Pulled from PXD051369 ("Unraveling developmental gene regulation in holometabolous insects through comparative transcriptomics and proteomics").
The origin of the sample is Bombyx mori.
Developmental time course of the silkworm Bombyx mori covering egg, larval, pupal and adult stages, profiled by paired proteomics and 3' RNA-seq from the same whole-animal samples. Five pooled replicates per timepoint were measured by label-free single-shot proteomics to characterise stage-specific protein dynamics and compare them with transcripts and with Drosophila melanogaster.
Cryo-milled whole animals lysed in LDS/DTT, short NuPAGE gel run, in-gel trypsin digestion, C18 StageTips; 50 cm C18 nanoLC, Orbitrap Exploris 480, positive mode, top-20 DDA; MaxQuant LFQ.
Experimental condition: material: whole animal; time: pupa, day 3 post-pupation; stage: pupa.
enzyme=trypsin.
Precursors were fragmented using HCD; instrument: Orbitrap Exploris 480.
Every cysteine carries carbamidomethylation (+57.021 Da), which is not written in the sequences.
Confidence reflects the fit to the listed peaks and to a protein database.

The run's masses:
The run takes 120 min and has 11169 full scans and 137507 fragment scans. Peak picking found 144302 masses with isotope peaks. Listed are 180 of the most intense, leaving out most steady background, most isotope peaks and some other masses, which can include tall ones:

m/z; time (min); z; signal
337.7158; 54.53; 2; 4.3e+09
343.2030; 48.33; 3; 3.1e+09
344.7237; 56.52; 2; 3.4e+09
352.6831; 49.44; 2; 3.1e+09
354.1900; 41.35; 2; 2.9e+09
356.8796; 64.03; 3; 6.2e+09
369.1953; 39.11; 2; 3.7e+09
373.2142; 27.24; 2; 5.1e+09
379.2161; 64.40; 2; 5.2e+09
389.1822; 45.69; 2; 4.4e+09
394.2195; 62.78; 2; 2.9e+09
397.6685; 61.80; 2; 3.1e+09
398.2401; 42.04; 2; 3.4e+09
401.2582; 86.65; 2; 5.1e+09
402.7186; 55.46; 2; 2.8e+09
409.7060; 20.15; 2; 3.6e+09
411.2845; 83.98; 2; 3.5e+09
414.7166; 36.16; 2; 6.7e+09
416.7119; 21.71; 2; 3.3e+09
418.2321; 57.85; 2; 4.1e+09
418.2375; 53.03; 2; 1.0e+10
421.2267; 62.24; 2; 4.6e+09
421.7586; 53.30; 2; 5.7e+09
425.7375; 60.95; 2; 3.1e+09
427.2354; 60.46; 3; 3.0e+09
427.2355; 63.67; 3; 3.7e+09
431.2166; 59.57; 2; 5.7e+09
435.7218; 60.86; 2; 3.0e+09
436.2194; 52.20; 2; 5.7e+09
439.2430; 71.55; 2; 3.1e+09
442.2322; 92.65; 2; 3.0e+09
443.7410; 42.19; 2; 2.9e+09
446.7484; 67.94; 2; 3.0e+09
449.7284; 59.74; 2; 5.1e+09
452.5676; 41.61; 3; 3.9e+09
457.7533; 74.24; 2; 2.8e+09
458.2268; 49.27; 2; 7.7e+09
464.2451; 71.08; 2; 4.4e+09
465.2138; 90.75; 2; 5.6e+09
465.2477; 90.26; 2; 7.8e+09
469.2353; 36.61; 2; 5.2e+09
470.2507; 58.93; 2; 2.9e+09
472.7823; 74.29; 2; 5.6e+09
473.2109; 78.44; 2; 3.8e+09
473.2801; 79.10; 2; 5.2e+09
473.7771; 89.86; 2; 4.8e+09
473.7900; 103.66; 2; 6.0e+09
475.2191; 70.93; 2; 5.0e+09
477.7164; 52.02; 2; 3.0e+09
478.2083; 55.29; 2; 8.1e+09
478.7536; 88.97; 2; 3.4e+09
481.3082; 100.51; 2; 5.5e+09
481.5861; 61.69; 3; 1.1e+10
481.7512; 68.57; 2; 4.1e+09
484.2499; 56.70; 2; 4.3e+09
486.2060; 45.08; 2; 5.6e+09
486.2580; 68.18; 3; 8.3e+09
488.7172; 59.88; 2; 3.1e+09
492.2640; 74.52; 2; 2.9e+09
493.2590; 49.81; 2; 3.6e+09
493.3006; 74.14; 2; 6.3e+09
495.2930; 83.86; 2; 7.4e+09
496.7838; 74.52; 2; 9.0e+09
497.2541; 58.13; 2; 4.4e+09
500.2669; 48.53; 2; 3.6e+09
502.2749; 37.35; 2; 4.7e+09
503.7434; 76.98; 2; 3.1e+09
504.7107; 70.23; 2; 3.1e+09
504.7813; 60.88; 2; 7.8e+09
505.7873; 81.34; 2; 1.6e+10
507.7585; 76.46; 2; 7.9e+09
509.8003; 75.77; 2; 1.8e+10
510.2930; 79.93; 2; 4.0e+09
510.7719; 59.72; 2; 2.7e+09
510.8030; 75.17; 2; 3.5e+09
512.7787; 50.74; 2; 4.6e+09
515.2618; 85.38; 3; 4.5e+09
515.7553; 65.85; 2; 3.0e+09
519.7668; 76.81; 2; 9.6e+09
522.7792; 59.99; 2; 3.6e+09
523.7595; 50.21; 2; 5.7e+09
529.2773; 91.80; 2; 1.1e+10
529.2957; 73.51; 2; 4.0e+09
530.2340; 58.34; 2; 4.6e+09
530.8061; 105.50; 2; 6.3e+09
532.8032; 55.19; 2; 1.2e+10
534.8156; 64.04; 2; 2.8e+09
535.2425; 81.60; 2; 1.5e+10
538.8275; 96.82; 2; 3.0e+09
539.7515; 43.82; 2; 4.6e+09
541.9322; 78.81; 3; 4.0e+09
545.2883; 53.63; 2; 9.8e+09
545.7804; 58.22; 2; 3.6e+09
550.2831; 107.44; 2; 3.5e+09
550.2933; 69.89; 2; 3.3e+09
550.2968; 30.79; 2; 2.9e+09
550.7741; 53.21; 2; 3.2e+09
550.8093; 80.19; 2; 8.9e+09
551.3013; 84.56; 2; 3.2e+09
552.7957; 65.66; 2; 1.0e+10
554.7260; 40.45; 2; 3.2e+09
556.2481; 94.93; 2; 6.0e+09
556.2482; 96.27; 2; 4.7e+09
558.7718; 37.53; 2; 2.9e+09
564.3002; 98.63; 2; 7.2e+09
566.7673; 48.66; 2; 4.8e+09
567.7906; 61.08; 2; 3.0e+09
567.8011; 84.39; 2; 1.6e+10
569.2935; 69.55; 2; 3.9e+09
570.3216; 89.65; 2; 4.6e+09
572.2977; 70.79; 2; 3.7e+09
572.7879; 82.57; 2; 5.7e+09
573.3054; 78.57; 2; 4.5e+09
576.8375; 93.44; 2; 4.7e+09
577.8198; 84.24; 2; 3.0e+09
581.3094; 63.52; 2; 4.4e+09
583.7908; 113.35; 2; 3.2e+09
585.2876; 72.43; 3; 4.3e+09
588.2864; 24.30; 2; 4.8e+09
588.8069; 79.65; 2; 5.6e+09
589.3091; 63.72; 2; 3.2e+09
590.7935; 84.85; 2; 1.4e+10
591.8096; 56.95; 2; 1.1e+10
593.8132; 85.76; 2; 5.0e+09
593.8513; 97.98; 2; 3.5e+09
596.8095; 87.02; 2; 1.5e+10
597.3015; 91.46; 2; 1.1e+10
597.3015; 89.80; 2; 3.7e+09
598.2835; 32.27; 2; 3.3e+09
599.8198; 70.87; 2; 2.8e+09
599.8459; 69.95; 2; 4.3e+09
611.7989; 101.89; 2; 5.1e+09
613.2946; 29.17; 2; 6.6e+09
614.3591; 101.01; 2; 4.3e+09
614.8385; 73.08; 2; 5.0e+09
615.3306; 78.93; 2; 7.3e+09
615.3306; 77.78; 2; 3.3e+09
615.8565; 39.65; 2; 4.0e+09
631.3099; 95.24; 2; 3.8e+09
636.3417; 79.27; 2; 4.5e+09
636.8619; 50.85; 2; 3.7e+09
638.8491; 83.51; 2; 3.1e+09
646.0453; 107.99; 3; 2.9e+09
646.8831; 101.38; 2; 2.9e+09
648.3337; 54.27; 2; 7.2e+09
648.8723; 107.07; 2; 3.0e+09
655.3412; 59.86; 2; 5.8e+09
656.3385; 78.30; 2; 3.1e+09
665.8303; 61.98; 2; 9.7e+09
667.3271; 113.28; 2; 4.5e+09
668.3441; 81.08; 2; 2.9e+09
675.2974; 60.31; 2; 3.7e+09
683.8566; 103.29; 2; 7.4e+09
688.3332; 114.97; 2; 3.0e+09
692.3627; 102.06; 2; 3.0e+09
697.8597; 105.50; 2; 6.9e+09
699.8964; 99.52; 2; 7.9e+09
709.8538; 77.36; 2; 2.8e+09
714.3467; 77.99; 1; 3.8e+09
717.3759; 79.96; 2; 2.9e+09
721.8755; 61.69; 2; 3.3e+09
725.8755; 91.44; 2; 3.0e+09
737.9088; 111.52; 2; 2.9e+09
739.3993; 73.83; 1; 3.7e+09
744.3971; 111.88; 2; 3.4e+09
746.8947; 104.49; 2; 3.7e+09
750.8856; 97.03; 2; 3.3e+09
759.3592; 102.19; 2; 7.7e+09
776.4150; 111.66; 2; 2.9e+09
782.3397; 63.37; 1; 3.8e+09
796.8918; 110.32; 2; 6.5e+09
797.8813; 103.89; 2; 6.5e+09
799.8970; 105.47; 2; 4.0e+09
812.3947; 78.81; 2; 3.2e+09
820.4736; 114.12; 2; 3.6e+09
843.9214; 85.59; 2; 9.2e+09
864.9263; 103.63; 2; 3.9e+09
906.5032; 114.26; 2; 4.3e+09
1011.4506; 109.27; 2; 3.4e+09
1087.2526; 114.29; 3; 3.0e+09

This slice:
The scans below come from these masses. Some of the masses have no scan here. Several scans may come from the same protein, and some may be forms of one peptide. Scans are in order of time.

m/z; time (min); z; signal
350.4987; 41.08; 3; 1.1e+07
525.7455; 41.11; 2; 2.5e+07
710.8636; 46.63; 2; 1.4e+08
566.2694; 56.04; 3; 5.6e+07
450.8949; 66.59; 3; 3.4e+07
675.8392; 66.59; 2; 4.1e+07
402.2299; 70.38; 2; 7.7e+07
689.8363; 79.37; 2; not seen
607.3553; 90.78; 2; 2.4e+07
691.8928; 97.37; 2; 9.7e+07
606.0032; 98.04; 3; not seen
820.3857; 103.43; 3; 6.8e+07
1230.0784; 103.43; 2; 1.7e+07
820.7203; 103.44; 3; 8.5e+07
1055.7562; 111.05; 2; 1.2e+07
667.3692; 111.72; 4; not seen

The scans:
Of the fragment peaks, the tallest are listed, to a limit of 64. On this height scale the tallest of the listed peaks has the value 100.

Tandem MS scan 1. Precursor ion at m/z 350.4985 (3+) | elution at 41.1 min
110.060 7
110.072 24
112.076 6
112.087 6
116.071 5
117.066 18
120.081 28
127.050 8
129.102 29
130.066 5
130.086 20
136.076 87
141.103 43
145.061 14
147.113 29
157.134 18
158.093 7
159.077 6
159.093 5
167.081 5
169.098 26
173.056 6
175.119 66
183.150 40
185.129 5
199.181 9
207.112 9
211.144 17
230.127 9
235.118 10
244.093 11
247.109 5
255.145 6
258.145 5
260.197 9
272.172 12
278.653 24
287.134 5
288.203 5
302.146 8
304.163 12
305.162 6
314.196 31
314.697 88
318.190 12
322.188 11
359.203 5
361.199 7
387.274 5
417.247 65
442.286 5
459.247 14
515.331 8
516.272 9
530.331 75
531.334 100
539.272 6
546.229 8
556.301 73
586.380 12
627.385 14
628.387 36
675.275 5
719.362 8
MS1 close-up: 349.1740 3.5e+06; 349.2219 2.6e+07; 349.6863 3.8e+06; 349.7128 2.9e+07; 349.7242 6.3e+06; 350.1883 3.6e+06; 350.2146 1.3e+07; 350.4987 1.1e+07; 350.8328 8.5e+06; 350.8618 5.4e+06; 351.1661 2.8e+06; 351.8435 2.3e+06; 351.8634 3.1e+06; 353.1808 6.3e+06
What each peak is: y1 = 175.119; y2 = 322.188; y3 = 459.247; y3++ = 230.127; y4 = 556.301; y4++ = 278.653; y5 = 719.362; b2 = 145.061; y1-NH3 = 158.093; y2-NH3 = 305.162; y4-NH3 = 539.272; b2-H2O = 127.050; a2 = 117.066; GDA internal = 244.093; immonium H = 110.072; immonium R-NH3 = 112.087; immonium F = 120.081; immonium Y = 136.076
Possible identities:
1. SGDAYPHFR (prob. 0.99)
Protein: CN hydrolase domain-containing protein (A0A8R2AS38)

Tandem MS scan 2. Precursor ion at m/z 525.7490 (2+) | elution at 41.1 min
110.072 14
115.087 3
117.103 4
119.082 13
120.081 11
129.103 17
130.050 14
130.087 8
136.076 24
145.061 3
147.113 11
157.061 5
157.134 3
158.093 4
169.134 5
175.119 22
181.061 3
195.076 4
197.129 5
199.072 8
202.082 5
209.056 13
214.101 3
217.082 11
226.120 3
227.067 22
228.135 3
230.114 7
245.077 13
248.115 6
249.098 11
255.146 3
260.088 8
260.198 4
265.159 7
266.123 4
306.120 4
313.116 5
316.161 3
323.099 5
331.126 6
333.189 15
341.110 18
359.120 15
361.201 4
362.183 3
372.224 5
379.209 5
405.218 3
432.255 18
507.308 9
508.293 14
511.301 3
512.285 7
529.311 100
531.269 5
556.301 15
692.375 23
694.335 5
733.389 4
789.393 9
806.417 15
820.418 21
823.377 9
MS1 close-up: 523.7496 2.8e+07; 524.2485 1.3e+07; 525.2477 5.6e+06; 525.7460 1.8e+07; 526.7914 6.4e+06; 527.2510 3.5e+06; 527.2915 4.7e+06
What each peak is: y1 = 175.119; y4 = 556.301; b2 = 145.061; b3 = 260.088; b4 = 331.126; y1-NH3 = 158.093; b4-H2O = 313.116; immonium H = 110.072; immonium F = 120.081; immonium Y = 136.076
Possible identities:
1. SGDAYPHFR via the M+1 peak (prob. 0.65)
Protein: CN hydrolase domain-containing protein (A0A8R2AS38), if the peptide is right

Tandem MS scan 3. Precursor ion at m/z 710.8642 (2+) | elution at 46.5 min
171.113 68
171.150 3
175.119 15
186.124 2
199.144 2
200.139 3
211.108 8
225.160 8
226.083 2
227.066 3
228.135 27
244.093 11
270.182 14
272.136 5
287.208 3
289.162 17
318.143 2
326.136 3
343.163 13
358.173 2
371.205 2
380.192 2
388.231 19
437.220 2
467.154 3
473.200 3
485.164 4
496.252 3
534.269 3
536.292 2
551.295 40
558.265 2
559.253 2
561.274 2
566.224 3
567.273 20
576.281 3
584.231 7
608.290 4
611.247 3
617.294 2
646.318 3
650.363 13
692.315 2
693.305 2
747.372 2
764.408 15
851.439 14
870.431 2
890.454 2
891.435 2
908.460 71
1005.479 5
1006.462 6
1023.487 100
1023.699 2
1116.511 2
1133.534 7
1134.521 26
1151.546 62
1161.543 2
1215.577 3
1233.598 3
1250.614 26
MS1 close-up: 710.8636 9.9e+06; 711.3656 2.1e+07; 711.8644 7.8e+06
What each peak is: y1 = 175.119; y2 = 289.162; y3 = 388.231; y4 = 551.295; y5 = 650.363; y6 = 764.408; y7 = 851.439; y8 = 908.460; y9 = 1023.487; y10 = 1151.546; y10++ = 576.281; y11 = 1250.614; b2 = 171.113; b3 = 270.182; b9 = 870.431; y2-NH3 = 272.136; y3-NH3 = 371.205; y4-NH3 = 534.269; y6-NH3 = 747.372; y8-H2O = 890.454; y8-NH3 = 891.435; y9-H2O = 1005.479; y9-NH3 = 1006.462; y10-H2O = 1133.534; y10-NH3 = 1134.521; y10-H2O++ = 567.273; y11-NH3 = 1233.598; y11-NH3++ = 617.294; VV-CO internal = 171.150; VV internal = 199.144; VQ-CO internal = 200.139; VQ internal = 228.135; QD internal = 244.093; VQD internal = 343.163; GSNV internal = 358.173
Possible identities:
1. AVVQDGSNVYVNR (prob. 0.99)
Protein: CN hydrolase domain-containing protein (A0A8R2AS38)

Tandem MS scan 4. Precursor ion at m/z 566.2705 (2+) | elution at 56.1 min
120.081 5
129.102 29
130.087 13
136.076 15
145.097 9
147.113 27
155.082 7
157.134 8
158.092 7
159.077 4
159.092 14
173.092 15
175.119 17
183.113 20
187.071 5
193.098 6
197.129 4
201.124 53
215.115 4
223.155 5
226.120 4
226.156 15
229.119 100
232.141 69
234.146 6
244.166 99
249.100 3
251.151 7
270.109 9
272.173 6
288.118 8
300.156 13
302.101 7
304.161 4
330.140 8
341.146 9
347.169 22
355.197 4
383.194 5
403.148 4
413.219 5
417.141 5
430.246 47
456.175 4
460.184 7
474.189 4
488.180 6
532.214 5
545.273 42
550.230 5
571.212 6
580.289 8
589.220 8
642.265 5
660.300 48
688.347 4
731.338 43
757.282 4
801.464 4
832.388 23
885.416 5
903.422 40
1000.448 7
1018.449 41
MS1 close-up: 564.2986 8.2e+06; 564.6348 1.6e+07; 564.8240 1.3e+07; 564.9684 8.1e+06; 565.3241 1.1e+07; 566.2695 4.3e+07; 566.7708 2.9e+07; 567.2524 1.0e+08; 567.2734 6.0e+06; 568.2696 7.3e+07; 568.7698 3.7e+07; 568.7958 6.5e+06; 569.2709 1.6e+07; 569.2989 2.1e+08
What each peak is: -
Possible identities: unknown

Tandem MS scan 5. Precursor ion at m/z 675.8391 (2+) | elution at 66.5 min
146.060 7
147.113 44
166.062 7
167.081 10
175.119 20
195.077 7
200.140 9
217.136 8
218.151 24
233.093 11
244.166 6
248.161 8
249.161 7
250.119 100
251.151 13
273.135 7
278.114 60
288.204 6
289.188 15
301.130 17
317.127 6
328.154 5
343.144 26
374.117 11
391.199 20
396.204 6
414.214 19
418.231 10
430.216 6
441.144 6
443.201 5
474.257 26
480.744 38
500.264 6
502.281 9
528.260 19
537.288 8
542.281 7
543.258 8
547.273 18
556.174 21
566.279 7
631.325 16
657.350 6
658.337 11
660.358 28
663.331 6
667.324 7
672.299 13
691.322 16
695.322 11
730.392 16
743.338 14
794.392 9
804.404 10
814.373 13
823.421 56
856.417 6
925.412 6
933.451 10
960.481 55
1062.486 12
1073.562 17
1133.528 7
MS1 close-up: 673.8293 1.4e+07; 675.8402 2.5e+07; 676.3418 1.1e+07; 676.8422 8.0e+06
What each peak is: y1 = 147.113; y2 = 218.151; y3 = 289.188; y4 = 418.231; y5 = 547.273; y6 = 660.358; y7 = 823.421; y8 = 960.481; y8++ = 480.744; y9 = 1073.562; y9++ = 537.288; b2 = 278.114; b3 = 391.199; b4 = 528.260; b5 = 691.322; b6 = 804.404; b7 = 933.451; b8 = 1062.486; b9 = 1133.528; y2-H2O = 200.140; a2 = 250.119; a4 = 500.264; a5 = 663.331; prec-NH3++ = 667.324; IH internal = 251.151; HY-CO internal = 273.135; HY internal = 301.130; YIH internal = 414.214; HYIE internal = 543.258
Possible identities:
1. NYIHYIEEAAK (prob. 0.99)
Protein: CN hydrolase domain-containing protein (A0A8R2AS38)

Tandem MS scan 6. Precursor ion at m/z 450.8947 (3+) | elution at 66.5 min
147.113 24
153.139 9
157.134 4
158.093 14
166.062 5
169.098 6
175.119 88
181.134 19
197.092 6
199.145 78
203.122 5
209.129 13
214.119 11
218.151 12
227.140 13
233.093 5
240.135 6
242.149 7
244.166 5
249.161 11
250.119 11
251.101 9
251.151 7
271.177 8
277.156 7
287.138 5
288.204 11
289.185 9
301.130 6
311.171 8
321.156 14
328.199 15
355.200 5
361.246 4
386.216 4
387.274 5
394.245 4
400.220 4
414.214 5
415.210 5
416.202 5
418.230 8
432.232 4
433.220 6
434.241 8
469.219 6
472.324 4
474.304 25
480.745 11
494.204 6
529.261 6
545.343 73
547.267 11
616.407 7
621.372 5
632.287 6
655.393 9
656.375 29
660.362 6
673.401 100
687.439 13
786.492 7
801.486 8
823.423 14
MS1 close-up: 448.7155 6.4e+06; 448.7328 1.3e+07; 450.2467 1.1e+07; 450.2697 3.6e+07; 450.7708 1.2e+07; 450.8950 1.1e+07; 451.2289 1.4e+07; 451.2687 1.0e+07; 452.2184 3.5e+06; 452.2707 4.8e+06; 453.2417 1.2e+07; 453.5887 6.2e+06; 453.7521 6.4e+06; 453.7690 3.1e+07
Same neutral mass as scan 5, in a different charge state and at about the same time. Shared peaks include that scan's y1, y2, y3, y4, y5, y6, y7 and y8++.
What each peak is: y1 = 147.113; y2 = 218.151; y3 = 289.185; y4 = 418.230; y5 = 547.267; y6 = 660.362; y7 = 823.423; y8++ = 480.745; y3-H2O = 271.177; y4-H2O = 400.220; y5-H2O = 529.261; a2 = 250.119
Possible identities:
1. NYIHYIEEAAK (prob. 0.90)
Protein: CN hydrolase domain-containing protein (A0A8R2AS38)

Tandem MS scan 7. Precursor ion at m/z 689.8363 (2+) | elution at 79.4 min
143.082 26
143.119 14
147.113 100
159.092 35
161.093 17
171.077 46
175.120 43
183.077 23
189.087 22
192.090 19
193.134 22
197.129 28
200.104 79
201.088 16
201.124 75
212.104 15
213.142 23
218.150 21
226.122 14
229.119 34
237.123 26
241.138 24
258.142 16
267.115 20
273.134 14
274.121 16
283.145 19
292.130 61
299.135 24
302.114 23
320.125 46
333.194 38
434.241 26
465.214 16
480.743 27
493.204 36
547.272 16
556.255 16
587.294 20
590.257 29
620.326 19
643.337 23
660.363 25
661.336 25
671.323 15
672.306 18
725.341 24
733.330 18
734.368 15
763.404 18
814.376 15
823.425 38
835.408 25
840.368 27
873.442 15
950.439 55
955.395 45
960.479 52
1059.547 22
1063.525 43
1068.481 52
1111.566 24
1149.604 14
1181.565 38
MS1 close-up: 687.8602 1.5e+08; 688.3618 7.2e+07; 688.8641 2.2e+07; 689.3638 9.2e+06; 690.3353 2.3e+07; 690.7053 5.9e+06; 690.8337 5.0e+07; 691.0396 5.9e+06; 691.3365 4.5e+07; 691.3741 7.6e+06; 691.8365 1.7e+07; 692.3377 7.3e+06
Compared with scan 5, this peptide measures about 27.99 Da heavier. Shared peaks include that scan's y1, y2, y5, y6, y7, y8 and y8++. Moved by the same mass: that scan's b4 to 556.255.
What each peak is: y1 = 147.113; y2 = 218.150; y5 = 547.272; y6 = 660.363; y7 = 823.425; y8 = 960.479; y8++ = 480.743; b4 = 556.255; y2-NH3 = 201.124; y6-NH3 = 643.337; b6-H2O = 814.376
Possible identities:
1. (fo)-NYIHYIEEAAK (prob. 0.70)
Protein: CN hydrolase domain-containing protein (A0A8R2AS38), if the peptide is right

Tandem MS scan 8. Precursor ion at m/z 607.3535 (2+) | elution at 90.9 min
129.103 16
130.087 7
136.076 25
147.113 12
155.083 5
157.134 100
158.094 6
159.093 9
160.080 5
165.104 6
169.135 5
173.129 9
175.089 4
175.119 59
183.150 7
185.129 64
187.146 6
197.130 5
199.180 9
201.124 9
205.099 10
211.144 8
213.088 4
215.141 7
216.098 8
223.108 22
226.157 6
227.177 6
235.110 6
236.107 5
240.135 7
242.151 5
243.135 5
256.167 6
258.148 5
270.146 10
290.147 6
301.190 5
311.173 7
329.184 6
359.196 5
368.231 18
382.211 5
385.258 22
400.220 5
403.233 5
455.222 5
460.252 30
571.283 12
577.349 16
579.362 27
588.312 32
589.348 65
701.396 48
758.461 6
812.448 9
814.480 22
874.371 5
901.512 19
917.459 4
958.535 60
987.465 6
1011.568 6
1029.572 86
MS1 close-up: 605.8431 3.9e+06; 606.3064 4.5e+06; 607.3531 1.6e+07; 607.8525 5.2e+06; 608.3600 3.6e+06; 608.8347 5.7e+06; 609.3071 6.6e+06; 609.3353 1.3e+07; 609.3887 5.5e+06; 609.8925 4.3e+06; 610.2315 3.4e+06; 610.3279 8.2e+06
What each peak is: y1 = 175.119; y2 = 290.147; y3 = 403.233; y4 = 460.252; y5 = 588.312; y6 = 701.396; y7 = 814.480; y8 = 901.512; y9 = 958.535; y10 = 1029.572; b2 = 185.129; b3 = 256.167; b5 = 400.220; y1-NH3 = 158.094; y5-NH3 = 571.283; y10-H2O = 1011.568; b5-H2O = 382.211; a2 = 157.134; SL-CO internal = 173.129; LL-CO internal = 199.180; SL internal = 201.124; AGS internal = 216.098; LL internal = 227.177; LQ internal = 242.151; LAGS internal = 329.184
Possible identities:
1. ALAGSLLQGLDR (prob. 0.90)
Protein: Exportin-5 (A0A8R2R0X6)

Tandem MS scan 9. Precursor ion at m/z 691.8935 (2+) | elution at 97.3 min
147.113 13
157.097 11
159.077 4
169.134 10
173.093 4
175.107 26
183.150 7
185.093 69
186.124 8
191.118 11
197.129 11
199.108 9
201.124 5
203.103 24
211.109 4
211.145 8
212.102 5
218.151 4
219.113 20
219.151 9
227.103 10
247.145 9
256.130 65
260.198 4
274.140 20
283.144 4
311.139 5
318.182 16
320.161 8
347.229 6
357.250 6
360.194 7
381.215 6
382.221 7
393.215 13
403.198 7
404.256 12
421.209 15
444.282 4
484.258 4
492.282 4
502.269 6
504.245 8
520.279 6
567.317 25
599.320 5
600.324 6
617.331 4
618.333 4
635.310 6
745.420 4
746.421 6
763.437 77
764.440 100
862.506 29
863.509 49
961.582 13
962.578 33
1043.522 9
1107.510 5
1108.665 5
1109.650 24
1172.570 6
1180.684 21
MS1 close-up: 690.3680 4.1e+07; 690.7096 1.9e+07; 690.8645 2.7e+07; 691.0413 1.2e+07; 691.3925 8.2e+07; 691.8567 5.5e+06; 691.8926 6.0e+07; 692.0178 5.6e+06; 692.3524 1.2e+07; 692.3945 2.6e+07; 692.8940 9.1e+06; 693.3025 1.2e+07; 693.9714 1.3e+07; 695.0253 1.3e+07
What each peak is: y1 = 147.113; y2 = 260.198; y3 = 347.229; y4 = 404.256; y5 = 567.317; y7 = 763.437; y7++ = 382.221; y8 = 862.506; y9 = 961.582; b2 = 203.103; b3 = 274.140; b4 = 421.209; b5 = 520.279; y7-H2O = 745.420; y7-NH3 = 746.421; b2-H2O = 185.093; b3-H2O = 256.130; b4-H2O = 403.198; b5-H2O = 502.269; a2 = 175.107; a4 = 393.215; a5 = 492.282; VP-CO internal = 169.134; TA internal = 173.093; AF-CO internal = 191.118; VP internal = 197.129; SL internal = 201.124; AF internal = 219.113; FV-CO internal = 219.151; FV internal = 247.145; AFV internal = 318.182; TAF internal = 320.161; PVY internal = 360.194; PVYGS internal = 504.245; PVYGSL internal = 617.331; PVYGSL internal 13C = 618.333; y7 13C = 764.440; y8 13C = 863.509; y9 13C = 962.578
Possible identities:
1. TTAFVVPVYGSLK via the M+1 peak (prob. 0.99)
Protein: CN hydrolase domain-containing protein (A0A8R2AS38)

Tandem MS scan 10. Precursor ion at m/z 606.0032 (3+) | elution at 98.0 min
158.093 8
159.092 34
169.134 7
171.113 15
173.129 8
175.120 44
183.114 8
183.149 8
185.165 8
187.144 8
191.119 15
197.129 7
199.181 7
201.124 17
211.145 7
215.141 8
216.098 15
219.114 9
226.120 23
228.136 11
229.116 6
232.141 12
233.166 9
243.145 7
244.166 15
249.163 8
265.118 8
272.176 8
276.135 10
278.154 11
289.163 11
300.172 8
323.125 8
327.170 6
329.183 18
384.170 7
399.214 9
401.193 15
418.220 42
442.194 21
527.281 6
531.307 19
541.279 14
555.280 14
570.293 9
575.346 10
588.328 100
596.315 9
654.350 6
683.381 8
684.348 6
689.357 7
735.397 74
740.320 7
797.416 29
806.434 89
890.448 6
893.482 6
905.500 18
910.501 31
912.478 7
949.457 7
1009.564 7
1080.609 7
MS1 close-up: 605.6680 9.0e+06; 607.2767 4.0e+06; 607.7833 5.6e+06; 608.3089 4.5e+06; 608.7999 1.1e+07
What each peak is: y1 = 175.120; y2 = 232.141; y3 = 418.220; y4 = 531.307; y5 = 588.328; y6 = 735.397; y7 = 806.434; y8 = 905.500; b2 = 228.136; b7 = 797.416; b7++ = 399.214; b8 = 910.501; b9 = 1009.564; b10 = 1080.609; y1-NH3 = 158.093; y3-NH3 = 401.193; b8-NH3 = 893.482; VA internal = 171.113; AF-CO internal = 191.119; AF internal = 219.114; PQ internal = 226.120; NK internal = 243.145; IW-CO internal = 272.176; AFG internal = 276.135; IW internal = 300.172; PQT internal = 327.170; PQTD internal = 442.194; PQTDL internal = 555.280; PQTDLV internal = 654.350; immonium W = 159.092
Possible identities:
1. LNKPQTDLVAFGIWGR via the M+1 peak (prob. 0.99)
Protein: CN hydrolase domain-containing protein (A0A8R2AS38)

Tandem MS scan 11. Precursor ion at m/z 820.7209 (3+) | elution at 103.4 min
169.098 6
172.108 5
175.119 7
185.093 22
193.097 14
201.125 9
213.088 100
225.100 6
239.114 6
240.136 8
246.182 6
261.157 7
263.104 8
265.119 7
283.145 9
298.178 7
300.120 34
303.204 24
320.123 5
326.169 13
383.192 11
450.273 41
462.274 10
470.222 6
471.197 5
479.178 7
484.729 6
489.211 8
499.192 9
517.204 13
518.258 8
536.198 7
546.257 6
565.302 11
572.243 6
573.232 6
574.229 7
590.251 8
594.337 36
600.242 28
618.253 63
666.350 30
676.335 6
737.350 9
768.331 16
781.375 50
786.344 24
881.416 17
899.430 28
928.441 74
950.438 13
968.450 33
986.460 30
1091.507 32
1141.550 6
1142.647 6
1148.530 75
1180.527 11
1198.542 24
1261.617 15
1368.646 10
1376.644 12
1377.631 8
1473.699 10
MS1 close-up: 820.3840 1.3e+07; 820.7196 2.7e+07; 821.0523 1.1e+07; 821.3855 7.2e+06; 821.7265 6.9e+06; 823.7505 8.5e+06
What each peak is: y2 = 246.182; y3 = 303.204; y4 = 450.273; y5 = 565.302; y6 = 666.350; y7 = 781.375; y8 = 928.441; y9 = 1091.507; y9++ = 546.257; y10 = 1148.530; y11 = 1261.617; y12 = 1376.644; y13 = 1473.699; y13++ = 737.350; b4 = 517.204; b5 = 618.253; b7 = 786.344; b8 = 899.430; b9 = 986.460; b11 = 1198.542; b13 = 1368.646; b4-H2O = 499.192; b5-H2O = 600.242; b7-H2O = 768.331; b8-H2O = 881.416; b9-H2O = 968.450; b9-H2O++ = 484.729; b11-H2O = 1180.527; a2 = 265.119; a4 = 489.211; PA internal = 169.098; SP internal = 185.093; LS internal = 201.125; PD internal = 213.088; SH internal = 225.100; HT internal = 239.114; FD internal = 263.104; LSP internal = 298.178; SPD internal = 300.120; DFG internal = 320.123; PDLG internal = 383.192; FDTD internal = 479.178
Possible identities:
1. EYSHTPALSPDLGYFDTDFGVK via the M+1 peak (prob. 0.99)
Protein: CN hydrolase domain-containing protein (A0A8R2AS38)

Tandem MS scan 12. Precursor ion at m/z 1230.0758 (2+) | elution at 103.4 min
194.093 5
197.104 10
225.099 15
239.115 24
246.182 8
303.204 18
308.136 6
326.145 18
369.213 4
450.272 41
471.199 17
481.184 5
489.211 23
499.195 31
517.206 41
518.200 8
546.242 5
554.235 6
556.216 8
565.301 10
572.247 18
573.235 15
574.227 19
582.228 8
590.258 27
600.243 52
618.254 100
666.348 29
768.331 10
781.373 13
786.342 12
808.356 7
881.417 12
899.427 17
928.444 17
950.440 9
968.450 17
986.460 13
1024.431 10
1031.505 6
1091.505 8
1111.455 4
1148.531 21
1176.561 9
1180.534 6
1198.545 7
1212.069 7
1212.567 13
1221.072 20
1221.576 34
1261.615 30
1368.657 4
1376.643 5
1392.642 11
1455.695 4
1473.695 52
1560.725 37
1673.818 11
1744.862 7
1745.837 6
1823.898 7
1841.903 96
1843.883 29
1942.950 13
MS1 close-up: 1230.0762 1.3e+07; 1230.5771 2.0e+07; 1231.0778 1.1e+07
What each peak is: y2 = 246.182; y3 = 303.204; y4 = 450.272; y5 = 565.301; y6 = 666.348; y7 = 781.373; y8 = 928.444; y9 = 1091.505; y10 = 1148.531; y11 = 1261.615; y12 = 1376.643; y13 = 1473.695; y14 = 1560.725; y15 = 1673.818; y16 = 1744.862; y17 = 1841.903; y18 = 1942.950; b4 = 517.206; b5 = 618.254; b7 = 786.342; b8 = 899.427; b9 = 986.460; b11 = 1198.545; b13 = 1368.657; y13-H2O = 1455.695; y17-H2O = 1823.898; y19-H2O++ = 1031.505; b4-H2O = 499.195; b5-H2O = 600.243; b7-H2O = 768.331; b8-H2O = 881.417; b9-H2O = 968.450; b11-H2O = 1180.534; a4 = 489.211; a5 = 590.258; prec-H2O++ = 1221.072; prec-NH3++ = 1221.576; SH-CO internal = 197.104; SH internal = 225.099; HT internal = 239.115; SHT-H2O internal = 308.136; SHT internal = 326.145; PALS internal = 369.213
Possible identities:
1. EYSHTPALSPDLGYFDTDFGVK (prob. 0.99)
Protein: CN hydrolase domain-containing protein (A0A8R2AS38)

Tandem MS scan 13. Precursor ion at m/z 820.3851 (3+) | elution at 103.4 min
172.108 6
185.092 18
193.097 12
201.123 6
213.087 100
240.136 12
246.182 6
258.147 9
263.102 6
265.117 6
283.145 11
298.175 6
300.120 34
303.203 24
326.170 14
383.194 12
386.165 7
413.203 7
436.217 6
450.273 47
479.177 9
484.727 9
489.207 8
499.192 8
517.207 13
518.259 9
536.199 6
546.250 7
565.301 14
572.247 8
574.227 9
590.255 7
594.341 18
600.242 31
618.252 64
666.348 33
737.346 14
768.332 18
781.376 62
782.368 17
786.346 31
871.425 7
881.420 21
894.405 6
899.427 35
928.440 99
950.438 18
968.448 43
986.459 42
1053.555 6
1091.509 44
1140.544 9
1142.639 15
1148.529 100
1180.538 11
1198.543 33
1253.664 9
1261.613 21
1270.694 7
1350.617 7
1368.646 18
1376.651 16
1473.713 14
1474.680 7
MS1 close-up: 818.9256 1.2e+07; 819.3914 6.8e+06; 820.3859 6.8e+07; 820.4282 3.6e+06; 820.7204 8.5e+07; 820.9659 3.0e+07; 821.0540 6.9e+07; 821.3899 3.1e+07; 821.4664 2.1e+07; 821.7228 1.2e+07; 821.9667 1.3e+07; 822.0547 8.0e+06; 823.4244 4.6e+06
Same neutral mass as scan 12, at another charge and at about the same time. Shared peaks include scan 12's y5, y6, y7, y8, y9, y10, y11 and y12.
What each peak is: y2 = 246.182; y3 = 303.203; y4 = 450.273; y5 = 565.301; y6 = 666.348; y7 = 781.376; y8 = 928.440; y9 = 1091.509; y10 = 1148.529; y11 = 1261.613; y12 = 1376.651; y13++ = 737.346; b4 = 517.207; b5 = 618.252; b7 = 786.346; b8 = 899.427; b9 = 986.459; b11 = 1198.543; b13 = 1368.646; b4-H2O = 499.192; b5-H2O = 600.242; b7-H2O = 768.332; b8-H2O = 881.420; b9-H2O = 968.448; b9-H2O++ = 484.727; b11-H2O = 1180.538; a2 = 265.117; a5 = 590.255; SP internal = 185.092; LS internal = 201.123; PD internal = 213.087; FD internal = 263.102; LSP internal = 298.175; SPD internal = 300.120; PDL internal = 326.170; PDLG internal = 383.194; LSPD internal = 413.203; FDTD internal = 479.177
Possible identities:
1. EYSHTPALSPDLGYFDTDFGVK (prob. 0.99)
Protein: CN hydrolase domain-containing protein (A0A8R2AS38)

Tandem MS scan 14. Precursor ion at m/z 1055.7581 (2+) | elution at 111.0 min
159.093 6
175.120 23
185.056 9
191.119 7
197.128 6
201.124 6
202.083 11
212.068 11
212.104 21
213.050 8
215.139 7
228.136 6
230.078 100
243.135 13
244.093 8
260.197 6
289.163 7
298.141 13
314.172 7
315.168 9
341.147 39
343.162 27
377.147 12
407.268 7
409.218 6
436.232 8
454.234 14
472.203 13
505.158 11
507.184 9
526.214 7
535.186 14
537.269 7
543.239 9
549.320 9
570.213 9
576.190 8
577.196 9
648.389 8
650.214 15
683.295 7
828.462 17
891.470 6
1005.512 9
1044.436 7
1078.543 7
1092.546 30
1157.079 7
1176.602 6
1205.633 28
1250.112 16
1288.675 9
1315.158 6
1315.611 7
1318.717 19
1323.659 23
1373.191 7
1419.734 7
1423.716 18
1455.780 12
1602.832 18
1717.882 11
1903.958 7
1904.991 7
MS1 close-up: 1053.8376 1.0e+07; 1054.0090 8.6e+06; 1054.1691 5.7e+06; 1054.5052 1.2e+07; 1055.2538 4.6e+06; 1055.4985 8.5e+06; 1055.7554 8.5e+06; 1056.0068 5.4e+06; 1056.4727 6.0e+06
What each peak is: -
Possible identities: not identified

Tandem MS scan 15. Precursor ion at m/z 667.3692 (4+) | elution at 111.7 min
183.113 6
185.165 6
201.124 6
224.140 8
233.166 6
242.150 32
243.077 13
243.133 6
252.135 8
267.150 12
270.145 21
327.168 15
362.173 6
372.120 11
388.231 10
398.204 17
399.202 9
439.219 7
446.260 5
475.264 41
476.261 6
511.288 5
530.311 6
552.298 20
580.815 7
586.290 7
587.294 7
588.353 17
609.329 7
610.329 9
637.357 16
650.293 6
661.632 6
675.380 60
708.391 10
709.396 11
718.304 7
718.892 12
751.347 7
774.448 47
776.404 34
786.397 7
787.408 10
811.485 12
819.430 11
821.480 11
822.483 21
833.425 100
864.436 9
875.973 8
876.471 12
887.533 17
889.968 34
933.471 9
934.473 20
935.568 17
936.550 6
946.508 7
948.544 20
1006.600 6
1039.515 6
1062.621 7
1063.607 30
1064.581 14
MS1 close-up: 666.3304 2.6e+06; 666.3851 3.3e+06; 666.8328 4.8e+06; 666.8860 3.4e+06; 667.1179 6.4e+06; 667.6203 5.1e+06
What each peak is: y4 = 388.231; y5 = 475.264; y6 = 588.353; y7 = 675.380; y8 = 774.448; y9 = 887.533; b4 = 530.311; b7 = 811.485; b8 = 948.544; b10++ = 580.815; b11++ = 637.357; b12++ = 718.892; b13++ = 776.404; b14++ = 833.425; b15++ = 889.968; b16++ = 946.508; SI-H2O internal = 183.113; SI internal = 201.124; PDLYDN internal = 718.304
Possible identities:
1. RYPIPAIHPDLYDNILVSISAAAR via the M+1 peak (prob. 0.99)
Protein: CN hydrolase domain-containing protein (A0A8R2AS38)

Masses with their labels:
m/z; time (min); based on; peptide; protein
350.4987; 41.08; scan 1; SGDAYPHFR; CN hydrolase domain-containing protein (A0A8R2AS38)
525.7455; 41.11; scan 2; SGDAYPHFR via the M+1 peak (uncertain); CN hydrolase domain-containing protein (A0A8R2AS38), if the peptide is right
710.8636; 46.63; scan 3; AVVQDGSNVYVNR; CN hydrolase domain-containing protein (A0A8R2AS38)
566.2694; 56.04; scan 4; unlabelled; -
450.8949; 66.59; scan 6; NYIHYIEEAAK; CN hydrolase domain-containing protein (A0A8R2AS38)
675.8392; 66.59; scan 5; NYIHYIEEAAK; CN hydrolase domain-containing protein (A0A8R2AS38)
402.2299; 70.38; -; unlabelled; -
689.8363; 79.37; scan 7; (fo)-NYIHYIEEAAK (uncertain); CN hydrolase domain-containing protein (A0A8R2AS38), if the peptide is right
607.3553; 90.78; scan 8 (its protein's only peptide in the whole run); ALAGSLLQGLDR; Exportin-5 (A0A8R2R0X6) (rests on one peptide)
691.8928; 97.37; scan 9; TTAFVVPVYGSLK via the M+1 peak; CN hydrolase domain-containing protein (A0A8R2AS38)
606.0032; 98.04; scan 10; LNKPQTDLVAFGIWGR via the M+1 peak; CN hydrolase domain-containing protein (A0A8R2AS38)
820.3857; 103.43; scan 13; EYSHTPALSPDLGYFDTDFGVK; CN hydrolase domain-containing protein (A0A8R2AS38)
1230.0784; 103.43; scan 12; EYSHTPALSPDLGYFDTDFGVK; CN hydrolase domain-containing protein (A0A8R2AS38)
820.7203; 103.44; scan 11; EYSHTPALSPDLGYFDTDFGVK via the M+1 peak; CN hydrolase domain-containing protein (A0A8R2AS38)
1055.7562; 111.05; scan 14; unlabelled; -
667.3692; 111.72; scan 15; RYPIPAIHPDLYDNILVSISAAAR via the M+1 peak; CN hydrolase domain-containing protein (A0A8R2AS38)

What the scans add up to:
- Scans 1, 3, 5, 6, 9, 10, 11, 12, 13 and 15: 7 peptides of CN hydrolase domain-containing protein (A0A8R2AS38). These scans cover residues 47-57, 74-110, 167-188, 354-375 and 484-499 of its 515 residues. Scans 2 and 7 may belong here too.